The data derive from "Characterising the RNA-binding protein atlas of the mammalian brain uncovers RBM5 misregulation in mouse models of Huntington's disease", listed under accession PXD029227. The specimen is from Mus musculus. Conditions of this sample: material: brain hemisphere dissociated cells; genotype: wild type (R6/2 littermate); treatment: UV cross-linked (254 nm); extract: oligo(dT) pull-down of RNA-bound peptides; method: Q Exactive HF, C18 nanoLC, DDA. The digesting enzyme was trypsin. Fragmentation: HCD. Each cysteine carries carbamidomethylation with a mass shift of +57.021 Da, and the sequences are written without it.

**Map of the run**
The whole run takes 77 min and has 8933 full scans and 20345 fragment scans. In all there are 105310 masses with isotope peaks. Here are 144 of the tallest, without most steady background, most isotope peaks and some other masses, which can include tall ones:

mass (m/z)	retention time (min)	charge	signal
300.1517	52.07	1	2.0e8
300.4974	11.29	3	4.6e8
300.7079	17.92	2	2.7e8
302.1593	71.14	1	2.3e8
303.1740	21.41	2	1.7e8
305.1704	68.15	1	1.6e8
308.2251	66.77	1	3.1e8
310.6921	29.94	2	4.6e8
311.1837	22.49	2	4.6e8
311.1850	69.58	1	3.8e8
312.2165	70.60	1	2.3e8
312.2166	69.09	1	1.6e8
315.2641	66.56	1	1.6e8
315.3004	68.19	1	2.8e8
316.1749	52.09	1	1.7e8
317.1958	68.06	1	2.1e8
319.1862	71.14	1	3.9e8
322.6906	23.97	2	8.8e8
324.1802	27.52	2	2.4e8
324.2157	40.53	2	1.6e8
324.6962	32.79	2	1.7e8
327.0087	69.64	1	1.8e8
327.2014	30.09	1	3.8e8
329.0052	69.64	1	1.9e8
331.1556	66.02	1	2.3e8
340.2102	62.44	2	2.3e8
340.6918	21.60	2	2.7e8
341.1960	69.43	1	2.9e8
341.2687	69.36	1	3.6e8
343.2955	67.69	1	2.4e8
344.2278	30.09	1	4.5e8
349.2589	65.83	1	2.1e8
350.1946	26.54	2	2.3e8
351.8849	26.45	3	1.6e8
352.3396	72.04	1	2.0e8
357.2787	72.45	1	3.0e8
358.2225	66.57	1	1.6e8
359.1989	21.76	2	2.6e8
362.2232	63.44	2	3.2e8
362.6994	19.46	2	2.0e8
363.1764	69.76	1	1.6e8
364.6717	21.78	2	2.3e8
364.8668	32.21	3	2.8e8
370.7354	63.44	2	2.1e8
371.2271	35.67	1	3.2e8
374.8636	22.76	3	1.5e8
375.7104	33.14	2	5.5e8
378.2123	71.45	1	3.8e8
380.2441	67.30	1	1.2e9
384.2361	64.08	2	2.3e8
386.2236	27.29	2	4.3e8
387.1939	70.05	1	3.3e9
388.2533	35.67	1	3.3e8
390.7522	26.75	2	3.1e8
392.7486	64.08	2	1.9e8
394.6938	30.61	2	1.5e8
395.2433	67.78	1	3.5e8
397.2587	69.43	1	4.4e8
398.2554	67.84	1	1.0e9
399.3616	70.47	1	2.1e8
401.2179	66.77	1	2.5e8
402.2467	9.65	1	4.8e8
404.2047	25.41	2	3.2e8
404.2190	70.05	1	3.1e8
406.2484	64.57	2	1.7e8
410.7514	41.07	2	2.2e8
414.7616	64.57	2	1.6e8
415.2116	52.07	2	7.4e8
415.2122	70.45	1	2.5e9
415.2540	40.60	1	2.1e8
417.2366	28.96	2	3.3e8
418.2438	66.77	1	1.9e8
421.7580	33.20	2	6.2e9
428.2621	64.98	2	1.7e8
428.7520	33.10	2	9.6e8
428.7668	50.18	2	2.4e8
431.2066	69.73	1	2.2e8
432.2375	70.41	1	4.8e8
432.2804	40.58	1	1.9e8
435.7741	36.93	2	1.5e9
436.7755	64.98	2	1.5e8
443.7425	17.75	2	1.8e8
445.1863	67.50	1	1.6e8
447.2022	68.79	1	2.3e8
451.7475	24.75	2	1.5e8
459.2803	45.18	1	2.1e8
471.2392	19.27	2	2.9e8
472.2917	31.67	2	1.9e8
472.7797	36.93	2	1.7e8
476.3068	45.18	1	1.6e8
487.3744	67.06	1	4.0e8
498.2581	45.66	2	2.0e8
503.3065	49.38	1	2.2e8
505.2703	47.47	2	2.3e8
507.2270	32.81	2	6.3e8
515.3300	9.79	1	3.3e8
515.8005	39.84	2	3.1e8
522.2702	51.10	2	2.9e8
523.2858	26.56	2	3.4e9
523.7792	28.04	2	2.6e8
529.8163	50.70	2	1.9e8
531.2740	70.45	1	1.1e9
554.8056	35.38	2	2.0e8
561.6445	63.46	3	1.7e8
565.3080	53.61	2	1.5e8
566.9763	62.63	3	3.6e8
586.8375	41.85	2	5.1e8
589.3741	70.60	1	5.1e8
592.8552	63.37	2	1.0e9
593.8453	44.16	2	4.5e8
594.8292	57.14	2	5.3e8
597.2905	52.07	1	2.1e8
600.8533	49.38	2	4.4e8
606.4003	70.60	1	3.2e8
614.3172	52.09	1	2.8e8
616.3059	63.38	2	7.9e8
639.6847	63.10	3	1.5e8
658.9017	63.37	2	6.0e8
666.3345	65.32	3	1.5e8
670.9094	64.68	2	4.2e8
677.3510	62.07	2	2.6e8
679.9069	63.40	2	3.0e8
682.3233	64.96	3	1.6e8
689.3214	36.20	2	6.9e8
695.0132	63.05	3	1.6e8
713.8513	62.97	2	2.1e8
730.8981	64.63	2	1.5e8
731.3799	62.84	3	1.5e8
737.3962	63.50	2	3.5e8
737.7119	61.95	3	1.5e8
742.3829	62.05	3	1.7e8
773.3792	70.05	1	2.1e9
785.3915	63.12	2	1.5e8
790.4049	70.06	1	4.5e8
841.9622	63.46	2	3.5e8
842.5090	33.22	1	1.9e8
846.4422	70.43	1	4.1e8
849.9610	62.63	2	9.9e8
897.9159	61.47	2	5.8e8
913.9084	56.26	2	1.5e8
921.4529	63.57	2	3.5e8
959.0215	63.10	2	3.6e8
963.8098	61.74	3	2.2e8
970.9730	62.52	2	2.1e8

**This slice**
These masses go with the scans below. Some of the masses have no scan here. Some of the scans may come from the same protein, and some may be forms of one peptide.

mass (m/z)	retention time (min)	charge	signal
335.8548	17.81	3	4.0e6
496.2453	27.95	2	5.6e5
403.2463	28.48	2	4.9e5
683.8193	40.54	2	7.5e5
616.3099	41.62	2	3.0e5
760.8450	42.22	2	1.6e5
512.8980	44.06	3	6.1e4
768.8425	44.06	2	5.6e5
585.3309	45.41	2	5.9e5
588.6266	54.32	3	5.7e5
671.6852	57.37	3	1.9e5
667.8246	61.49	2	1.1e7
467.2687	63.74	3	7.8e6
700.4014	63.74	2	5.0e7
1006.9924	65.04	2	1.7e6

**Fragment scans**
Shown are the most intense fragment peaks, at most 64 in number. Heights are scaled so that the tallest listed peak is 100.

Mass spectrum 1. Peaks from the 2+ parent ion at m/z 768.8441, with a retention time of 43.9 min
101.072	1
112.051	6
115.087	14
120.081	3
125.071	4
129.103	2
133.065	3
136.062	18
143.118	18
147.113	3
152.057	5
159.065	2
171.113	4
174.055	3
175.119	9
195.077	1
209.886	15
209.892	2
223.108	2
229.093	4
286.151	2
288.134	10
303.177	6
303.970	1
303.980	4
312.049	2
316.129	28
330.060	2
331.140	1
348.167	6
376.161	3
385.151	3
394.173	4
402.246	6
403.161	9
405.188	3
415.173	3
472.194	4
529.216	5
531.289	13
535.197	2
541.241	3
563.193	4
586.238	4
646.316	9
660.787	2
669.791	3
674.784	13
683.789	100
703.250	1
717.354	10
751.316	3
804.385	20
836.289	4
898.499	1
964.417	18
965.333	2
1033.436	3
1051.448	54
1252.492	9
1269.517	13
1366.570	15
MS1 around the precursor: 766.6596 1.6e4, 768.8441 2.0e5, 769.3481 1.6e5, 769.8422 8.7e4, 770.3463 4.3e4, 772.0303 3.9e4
Ion assignments: 101.07 is immonium Q; 143.12 is a2; 171.11 is b2; 175.12 is y1; 286.15 is y2-NH3; 288.13 is PW[Dioxidation]-CO internal; 303.18 is y2; 316.13 is PW[Dioxidation] internal; 385.15 is PW[Dioxidation]S-H2O internal; 402.25 is y3; 403.16 is PW[Dioxidation]S internal; 531.29 is y4; 563.19 is PW[Dioxidation]SC internal; 646.32 is y5; 674.78 is y11-H2O^2; 683.79 is y11^2; 717.35 is y6; 804.39 is y7; 964.42 is y8; 1033.44 is y9-H2O; 1051.45 is y9; 1252.49 is y10-NH3; 1269.52 is y10; 1366.57 is y11
Match: GLPW[Dioxidation]SCSADEVQR (prob. 0.90)

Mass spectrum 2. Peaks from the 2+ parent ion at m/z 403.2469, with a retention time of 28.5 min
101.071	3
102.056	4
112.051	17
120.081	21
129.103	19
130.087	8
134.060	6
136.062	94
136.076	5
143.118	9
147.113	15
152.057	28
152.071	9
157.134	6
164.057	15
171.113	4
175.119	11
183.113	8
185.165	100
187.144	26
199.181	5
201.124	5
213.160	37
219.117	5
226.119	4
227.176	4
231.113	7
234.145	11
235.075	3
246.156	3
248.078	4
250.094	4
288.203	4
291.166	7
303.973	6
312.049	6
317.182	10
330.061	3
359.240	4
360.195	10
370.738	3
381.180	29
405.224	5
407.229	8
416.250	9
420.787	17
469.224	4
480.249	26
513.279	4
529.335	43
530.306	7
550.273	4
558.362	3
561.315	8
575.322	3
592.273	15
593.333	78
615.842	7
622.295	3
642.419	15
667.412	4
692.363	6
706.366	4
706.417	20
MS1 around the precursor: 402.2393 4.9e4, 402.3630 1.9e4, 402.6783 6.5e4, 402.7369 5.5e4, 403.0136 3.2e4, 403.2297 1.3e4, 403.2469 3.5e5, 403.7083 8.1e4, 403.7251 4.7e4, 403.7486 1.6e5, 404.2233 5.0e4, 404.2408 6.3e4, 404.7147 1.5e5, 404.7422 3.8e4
Ion assignments: 129.10 is y1-H2O; 130.09 is y1-NH3; 147.11 is y1; 185.17 is a2; 213.16 is b2; 234.15 is y2; 317.18 is y3-CH4SO; 360.20 is LVM[Oxidation] internal; 381.18 is y3; 416.25 is y4-CH4SO; 480.25 is y4; 529.34 is y5-CH4SO; 575.32 is y5-H2O; 593.33 is y5; 642.42 is y6-CH4SO; 706.42 is y6
Match: VLLVM[Oxidation]SK (prob. 0.99)

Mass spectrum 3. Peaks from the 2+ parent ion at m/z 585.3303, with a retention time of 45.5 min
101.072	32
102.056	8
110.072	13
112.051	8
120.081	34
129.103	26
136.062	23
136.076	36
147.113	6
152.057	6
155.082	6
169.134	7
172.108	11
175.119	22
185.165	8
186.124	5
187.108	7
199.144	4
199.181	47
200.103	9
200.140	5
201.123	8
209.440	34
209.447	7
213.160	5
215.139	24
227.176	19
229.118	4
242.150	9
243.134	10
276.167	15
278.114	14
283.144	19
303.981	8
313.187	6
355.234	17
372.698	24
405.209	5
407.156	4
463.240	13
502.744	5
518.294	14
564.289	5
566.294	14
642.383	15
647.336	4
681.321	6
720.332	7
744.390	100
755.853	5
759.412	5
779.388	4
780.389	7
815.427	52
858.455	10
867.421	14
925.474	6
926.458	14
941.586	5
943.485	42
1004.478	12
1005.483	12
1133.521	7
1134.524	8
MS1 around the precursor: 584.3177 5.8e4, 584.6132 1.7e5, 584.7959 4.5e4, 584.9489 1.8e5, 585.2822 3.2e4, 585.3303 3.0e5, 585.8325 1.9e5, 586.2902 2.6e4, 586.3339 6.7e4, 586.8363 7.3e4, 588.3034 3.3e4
Ion assignments: 101.07 is immonium Q; 102.06 is immonium E; 172.11 is QA-CO internal; 175.12 is y1; 199.18 is a2; 200.10 is QA internal; 227.18 is b2; 242.15 is LQ internal; 276.17 is y2; 313.19 is LQA internal; 355.23 is b3; 372.70 is y6^2; 405.21 is y3; 463.24 is y8-H2O^2; 518.29 is y4; 647.34 is y5; 744.39 is y6; 815.43 is y7; 925.47 is y8-H2O; 926.46 is y8-NH3; 943.49 is y8
Match: LLQAPELETR (prob. 0.99)
Probably co-isolated: IEYNVEHSVDYVER (3+), giving 243.13 is b2; 566.29 is y4; 681.32 is y5; 780.39 is y6; 867.42 is y7; 1004.48 is y8; 1133.52 is y9

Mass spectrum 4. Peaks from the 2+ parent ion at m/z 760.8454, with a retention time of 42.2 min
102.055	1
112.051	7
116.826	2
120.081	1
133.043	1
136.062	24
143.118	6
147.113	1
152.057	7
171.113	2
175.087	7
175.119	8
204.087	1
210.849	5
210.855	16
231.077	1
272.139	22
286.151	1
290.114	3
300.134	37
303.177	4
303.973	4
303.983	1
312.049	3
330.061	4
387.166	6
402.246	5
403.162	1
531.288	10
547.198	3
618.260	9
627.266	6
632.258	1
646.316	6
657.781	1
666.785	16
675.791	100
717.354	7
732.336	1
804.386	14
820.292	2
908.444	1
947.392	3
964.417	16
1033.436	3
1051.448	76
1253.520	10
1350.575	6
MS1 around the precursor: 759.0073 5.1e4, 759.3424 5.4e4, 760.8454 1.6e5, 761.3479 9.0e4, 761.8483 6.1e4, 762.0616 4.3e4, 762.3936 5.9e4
Against scan 1, the neutral mass is about 16.00 Da lighter. Recurring here: scan 1's y2, y3, y4, y5, y6, y7, y8 and y9. Moved by the same mass, divided by the ion's charge: that scan's y10 to 1253.52, y11 to 1350.58, y11^2 to 675.79.
Ion assignments: 102.06 is immonium E; 133.04 is immonium C(cam); 143.12 is a2; 171.11 is b2; 175.12 is y1; 272.14 is PW[Oxidation]-CO internal; 286.15 is y2-NH3; 290.11 is W[Oxidation]S internal; 300.13 is PW[Oxidation] internal; 303.18 is y2; 387.17 is PW[Oxidation]S internal; 402.25 is y3; 531.29 is y4; 547.20 is PW[Oxidation]SC internal; 618.26 is y10-H2O^2; 627.27 is y10^2; 646.32 is y5; 666.79 is y11-H2O^2; 675.79 is y11^2; 717.35 is y6; 732.34 is y12^2; 804.39 is y7; 947.39 is y8-NH3; 964.42 is y8; 1033.44 is y9-H2O; 1051.45 is y9; 1253.52 is y10; 1350.58 is y11
Match: GLPW[Oxidation]SCSADEVQR (prob. 0.90)

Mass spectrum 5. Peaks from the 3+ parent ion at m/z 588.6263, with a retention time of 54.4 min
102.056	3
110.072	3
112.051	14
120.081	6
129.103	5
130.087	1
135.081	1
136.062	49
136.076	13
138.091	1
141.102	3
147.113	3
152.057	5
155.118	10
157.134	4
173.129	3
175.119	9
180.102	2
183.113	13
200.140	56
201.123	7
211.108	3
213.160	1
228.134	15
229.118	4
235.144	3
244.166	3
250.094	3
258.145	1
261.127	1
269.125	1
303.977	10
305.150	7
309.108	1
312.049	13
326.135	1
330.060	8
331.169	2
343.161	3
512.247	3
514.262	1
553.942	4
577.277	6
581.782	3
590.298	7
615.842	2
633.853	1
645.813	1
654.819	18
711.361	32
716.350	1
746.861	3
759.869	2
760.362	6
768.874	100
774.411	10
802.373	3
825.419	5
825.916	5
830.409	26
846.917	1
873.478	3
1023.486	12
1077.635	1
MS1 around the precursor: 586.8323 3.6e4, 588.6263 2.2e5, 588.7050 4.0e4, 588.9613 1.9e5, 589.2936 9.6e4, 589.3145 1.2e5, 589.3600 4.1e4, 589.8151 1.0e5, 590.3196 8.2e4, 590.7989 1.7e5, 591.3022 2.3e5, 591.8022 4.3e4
Ion assignments: none made
Match: none found

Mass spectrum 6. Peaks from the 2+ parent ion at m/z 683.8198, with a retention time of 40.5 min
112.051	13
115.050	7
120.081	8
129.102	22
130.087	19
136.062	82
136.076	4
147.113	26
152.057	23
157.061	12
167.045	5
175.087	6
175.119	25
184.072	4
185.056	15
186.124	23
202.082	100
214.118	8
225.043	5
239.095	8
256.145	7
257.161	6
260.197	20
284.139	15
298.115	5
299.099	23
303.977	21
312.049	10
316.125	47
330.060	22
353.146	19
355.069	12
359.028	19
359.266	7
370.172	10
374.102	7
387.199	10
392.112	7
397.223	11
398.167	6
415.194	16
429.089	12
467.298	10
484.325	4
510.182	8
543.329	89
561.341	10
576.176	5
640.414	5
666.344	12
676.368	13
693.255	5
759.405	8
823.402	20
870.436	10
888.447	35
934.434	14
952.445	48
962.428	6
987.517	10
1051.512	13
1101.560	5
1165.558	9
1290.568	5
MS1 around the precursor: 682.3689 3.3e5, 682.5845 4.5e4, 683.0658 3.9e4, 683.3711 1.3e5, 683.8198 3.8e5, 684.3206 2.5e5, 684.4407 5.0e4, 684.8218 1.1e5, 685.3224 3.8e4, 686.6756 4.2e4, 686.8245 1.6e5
Ion assignments: 129.10 is y1-H2O; 130.09 is y1-NH3; 147.11 is y1; 184.07 is b2-H2O; 185.06 is b2-NH3; 202.08 is b2; 260.20 is y2; 298.12 is b3-H2O; 299.10 is b3-NH3; 316.13 is b3; 359.27 is y3; 374.10 is EM[Oxidation]D-H2O internal; 387.20 is a4; 392.11 is EM[Oxidation]D internal; 398.17 is b4-NH3; 415.19 is b4; 543.33 is y4-H2O; 561.34 is y4; 676.37 is y5; 759.41 is y6-CH4SO; 823.40 is y6; 888.45 is y7-CH4SO; 934.43 is y7-H2O; 952.45 is y7; 987.52 is y8-CH4SO; 1051.51 is y8; 1101.56 is y9-CH4SO; 1165.56 is y9
Match: SNNVEM[Oxidation]DW[Oxidation]VLK (prob. 0.90)

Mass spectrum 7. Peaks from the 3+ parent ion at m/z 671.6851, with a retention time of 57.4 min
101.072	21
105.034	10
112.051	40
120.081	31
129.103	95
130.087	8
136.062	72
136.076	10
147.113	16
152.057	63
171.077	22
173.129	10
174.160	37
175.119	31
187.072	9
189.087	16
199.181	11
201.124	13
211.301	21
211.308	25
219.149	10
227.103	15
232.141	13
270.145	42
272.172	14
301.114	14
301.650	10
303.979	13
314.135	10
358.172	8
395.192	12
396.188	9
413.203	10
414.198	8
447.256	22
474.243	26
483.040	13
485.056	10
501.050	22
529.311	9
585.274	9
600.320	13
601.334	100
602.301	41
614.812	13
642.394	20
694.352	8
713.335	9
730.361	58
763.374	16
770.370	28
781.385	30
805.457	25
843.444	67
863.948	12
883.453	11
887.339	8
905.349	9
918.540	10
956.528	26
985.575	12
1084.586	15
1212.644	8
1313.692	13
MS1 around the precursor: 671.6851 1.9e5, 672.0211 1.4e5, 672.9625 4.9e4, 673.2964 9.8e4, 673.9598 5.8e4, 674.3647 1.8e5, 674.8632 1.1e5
Ion assignments: 101.07 is immonium Q; 171.08 is b2-H2O; 175.12 is y1; 189.09 is b2; 232.14 is y2; 270.15 is b3-H2O; 301.65 is y5^2; 314.14 is PES internal; 358.17 is TQQ internal; 413.20 is VPES internal; 474.24 is y4; 585.27 is y5-NH3; 602.30 is y5; 713.34 is y6-NH3; 730.36 is y6; 843.44 is y7; 956.53 is y8; 1084.59 is y9; 1212.64 is y10; 1313.69 is y11
Match: STVPESVTQQILQQNQGR (prob. 0.99)

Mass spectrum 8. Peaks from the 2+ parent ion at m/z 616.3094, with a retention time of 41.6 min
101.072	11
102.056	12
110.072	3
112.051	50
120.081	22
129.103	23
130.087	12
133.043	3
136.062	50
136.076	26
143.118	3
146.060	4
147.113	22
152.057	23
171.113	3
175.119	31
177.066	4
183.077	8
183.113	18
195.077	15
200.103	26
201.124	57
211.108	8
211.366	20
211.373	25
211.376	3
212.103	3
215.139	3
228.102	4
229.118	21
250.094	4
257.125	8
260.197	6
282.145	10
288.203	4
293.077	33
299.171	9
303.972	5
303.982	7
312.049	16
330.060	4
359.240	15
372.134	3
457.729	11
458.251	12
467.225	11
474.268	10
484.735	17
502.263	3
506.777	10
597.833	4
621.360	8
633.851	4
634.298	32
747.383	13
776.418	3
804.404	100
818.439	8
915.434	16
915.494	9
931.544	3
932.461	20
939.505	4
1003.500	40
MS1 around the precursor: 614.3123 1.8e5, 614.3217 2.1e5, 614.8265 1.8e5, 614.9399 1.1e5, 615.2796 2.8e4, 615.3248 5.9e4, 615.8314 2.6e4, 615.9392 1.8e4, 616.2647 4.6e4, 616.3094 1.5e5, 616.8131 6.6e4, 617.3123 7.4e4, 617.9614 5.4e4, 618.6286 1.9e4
Ion assignments: 101.07 is immonium Q; 102.06 is a1; 133.04 is immonium C(cam); 143.12 is VA-CO internal; 171.11 is VA internal; 175.12 is y1; 200.10 is AQ internal; 201.12 is a2; 211.11 is b2-H2O; 229.12 is b2; 257.13 is AQG internal; 282.15 is b3-H2O; 288.20 is y2; 299.17 is VAQ internal; 359.24 is y3; 457.73 is y8-H2O^2; 467.23 is b5-H2O; 474.27 is y4; 634.30 is y5; 747.38 is y6; 804.40 is y7; 915.43 is y8-NH3; 932.46 is y8; 1003.50 is y9
Match: EVAQGLCDAIR (prob. 0.99)

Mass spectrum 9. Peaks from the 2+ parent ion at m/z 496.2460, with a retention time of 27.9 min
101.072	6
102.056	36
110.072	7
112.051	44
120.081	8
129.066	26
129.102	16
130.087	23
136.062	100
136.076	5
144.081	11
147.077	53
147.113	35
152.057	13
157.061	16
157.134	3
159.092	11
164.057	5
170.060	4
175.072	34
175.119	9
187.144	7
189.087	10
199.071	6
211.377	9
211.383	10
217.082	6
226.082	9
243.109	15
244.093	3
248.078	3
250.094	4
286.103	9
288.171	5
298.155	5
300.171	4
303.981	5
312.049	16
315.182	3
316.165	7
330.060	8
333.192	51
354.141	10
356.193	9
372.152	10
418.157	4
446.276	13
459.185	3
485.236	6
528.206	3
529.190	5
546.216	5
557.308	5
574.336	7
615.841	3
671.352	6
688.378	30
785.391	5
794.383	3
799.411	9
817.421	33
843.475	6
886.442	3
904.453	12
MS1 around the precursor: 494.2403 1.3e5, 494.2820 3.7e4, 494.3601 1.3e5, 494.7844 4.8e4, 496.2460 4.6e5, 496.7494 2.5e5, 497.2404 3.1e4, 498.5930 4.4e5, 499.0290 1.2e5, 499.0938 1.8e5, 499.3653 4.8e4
Ion assignments: 101.07 is immonium Q; 102.06 is immonium E; 129.10 is y1-H2O; 130.09 is y1-NH3; 147.08 is a2; 147.11 is y1; 157.06 is b2-H2O; 159.09 is immonium W; 175.07 is b2; 189.09 is SE-CO internal; 199.07 is SE-H2O internal; 217.08 is SE internal; 226.08 is EN-H2O internal; 243.11 is NQ internal; 244.09 is EN internal; 286.10 is b3-H2O; 300.17 is IW internal; 315.18 is y2-H2O; 316.17 is y2-NH3; 333.19 is y2; 354.14 is ENQ-H2O internal; 356.19 is NQI internal; 372.15 is ENQ internal; 418.16 is b4; 446.28 is y3; 459.19 is SENQ internal; 485.24 is ENQI internal; 528.21 is b5-H2O; 529.19 is b5-NH3; 546.22 is b5; 557.31 is y4-NH3; 574.34 is y4; 671.35 is y5-NH3; 688.38 is y5; 799.41 is y6-H2O; 817.42 is y6; 886.44 is y7-H2O; 904.45 is y7
Match: SSENQIWK (prob. 0.99)

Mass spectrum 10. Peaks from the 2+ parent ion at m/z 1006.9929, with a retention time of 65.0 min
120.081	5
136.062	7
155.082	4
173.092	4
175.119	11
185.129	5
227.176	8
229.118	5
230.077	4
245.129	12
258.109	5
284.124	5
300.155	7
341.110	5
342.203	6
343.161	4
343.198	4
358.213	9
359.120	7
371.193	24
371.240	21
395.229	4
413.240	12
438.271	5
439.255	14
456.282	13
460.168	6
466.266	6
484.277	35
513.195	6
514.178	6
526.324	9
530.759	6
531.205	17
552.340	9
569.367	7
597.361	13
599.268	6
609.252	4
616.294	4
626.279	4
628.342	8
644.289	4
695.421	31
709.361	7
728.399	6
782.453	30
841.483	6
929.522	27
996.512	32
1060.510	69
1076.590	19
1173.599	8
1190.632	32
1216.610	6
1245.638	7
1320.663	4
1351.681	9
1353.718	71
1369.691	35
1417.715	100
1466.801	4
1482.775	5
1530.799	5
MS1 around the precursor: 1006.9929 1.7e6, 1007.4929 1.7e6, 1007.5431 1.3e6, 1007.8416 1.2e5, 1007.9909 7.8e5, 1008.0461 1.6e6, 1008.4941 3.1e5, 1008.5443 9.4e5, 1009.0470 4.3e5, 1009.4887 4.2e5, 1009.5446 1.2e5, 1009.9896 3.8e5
Ion assignments: none made
Match: not identified

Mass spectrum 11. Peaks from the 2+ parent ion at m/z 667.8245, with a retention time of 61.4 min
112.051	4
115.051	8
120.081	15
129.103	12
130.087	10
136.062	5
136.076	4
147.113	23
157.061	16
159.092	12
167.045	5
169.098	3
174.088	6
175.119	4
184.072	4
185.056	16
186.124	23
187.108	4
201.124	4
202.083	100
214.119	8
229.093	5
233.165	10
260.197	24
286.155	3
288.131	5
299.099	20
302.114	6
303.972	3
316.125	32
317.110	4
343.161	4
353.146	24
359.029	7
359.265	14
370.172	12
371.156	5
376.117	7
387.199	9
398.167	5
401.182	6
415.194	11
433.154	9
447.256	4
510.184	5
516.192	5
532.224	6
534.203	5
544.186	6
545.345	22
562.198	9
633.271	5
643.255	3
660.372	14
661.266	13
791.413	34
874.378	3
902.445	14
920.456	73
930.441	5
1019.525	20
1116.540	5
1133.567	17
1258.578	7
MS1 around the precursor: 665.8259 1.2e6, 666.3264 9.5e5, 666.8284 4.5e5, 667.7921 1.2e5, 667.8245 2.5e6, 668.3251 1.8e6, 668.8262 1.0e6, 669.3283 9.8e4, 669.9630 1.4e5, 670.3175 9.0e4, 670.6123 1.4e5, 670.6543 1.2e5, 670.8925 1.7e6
Relative to scan 6, the neutral mass is about 31.99 Da lighter. Recurring here: scan 6's b2, b3, b4, y1, y2 and y3. Shifted by that mass: that scan's y6 to 791.41, y7 to 920.46, y8 to 1019.53, y9 to 1133.57.
Ion assignments: 129.10 is y1-H2O; 130.09 is y1-NH3; 147.11 is y1; 159.09 is immonium W; 174.09 is a2; 184.07 is b2-H2O; 185.06 is b2-NH3; 186.12 is NV-CO internal; 202.08 is b2; 214.12 is NV internal; 229.09 is NN internal; 260.20 is y2; 286.16 is WV internal; 288.13 is a3; 299.10 is b3-NH3; 302.11 is DW internal; 316.13 is b3; 343.16 is NVE internal; 359.27 is y3; 376.12 is EMD internal; 387.20 is a4; 398.17 is b4-NH3; 401.18 is DWV internal; 415.19 is b4; 433.15 is MDW internal; 532.22 is MDWV internal; 545.35 is y4; 562.20 is EMDW internal; 660.37 is y5; 791.41 is y6; 902.45 is y7-H2O; 920.46 is y7; 1019.53 is y8; 1116.54 is y9-NH3; 1133.57 is y9
Match: SNNVEMDWVLK (prob. 0.99)

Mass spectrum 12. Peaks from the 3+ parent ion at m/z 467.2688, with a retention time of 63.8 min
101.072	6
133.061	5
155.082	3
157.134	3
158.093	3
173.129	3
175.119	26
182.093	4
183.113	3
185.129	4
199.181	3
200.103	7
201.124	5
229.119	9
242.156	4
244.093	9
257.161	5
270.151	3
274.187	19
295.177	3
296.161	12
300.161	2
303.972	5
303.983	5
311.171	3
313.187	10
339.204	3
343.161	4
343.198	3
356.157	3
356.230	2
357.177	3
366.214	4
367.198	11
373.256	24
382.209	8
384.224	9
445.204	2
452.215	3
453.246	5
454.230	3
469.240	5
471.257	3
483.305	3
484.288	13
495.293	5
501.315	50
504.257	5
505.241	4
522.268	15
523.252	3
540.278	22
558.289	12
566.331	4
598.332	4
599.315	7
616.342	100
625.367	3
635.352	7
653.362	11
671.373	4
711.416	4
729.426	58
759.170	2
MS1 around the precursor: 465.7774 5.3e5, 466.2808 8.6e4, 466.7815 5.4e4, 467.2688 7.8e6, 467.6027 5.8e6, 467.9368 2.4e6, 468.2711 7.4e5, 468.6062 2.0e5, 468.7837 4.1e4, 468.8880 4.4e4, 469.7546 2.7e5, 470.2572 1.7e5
Ion assignments: 101.07 is a1; 157.13 is AL-CO internal; 158.09 is y1-NH3; 173.13 is SI-CO internal; 175.12 is y1; 182.09 is b2-H2O; 183.11 is SI-H2O internal; 185.13 is AL internal; 200.10 is b2; 201.12 is SI internal; 229.12 is LD internal; 244.09 is DQ internal; 257.16 is y2-NH3; 274.19 is y2; 295.18 is b3-H2O; 296.16 is b3-NH3; 300.16 is y5-NH3^2; 313.19 is b3; 343.16 is DQV internal; 343.20 is ALAS internal; 356.23 is y3-NH3; 357.18 is LDQ internal; 366.21 is b4-H2O; 367.20 is b4-NH3; 373.26 is y3; 384.22 is b4; 453.25 is b5-H2O; 454.23 is b5-NH3; 471.26 is b5; 483.31 is y4-H2O; 484.29 is y4-NH3; 501.32 is y4; 540.28 is b6-H2O; 558.29 is b6; 598.33 is y5-H2O; 599.32 is y5-NH3; 616.34 is y5; 653.36 is b7-H2O; 671.37 is b7; 711.42 is y6-H2O; 729.43 is y6
Match: QALASSILDQVVR (prob. 0.99)

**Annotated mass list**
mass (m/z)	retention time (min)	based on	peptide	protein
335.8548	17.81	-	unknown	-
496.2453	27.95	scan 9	SSENQIWK	Zc3h7b
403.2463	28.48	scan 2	VLLVM[Oxidation]SK	Zc3h7b
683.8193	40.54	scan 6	SNNVEM[Oxidation]DW[Oxidation]VLK	Hnrnph1
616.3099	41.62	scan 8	EVAQGLCDAIR	Sarm1
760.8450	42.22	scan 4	GLPW[Oxidation]SCSADEVQR	Hnrnph1
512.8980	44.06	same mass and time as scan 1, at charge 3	GLPW[Dioxidation]SCSADEVQR	Hnrnph1
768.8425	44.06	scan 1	GLPW[Dioxidation]SCSADEVQR	Hnrnph1
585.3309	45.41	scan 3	LLQAPELETR	Sarm1
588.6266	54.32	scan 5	unknown	-
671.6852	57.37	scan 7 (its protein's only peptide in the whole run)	STVPESVTQQILQQNQGR	Rps19bp1 (rests on one peptide)
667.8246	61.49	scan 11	SNNVEMDWVLK	Hnrnph1
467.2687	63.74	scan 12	QALASSILDQVVR	Mrps30
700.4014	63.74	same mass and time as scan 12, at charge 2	QALASSILDQVVR	Mrps30
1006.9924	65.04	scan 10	unknown	-

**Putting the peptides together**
- Scans 1, 4, 6 and 11: 2 peptides of Heterogeneous nuclear ribonucleoprotein H (Hnrnph1, O35737). These scans cover residues 17-29 and 88-98 of its 449 residues.
- Scans 2 and 9: 2 peptides of Zinc finger CCCH type containing 7B (Zc3h7b, F8VPP8). These scans cover residues 461-468 and 731-737 of its 982 residues.
- Scans 3 and 8: 2 peptides of NAD(+) hydrolase SARM1 (Sarm1, Q6PDS3). These scans cover residues 111-121 and 132-141 of its 724 residues.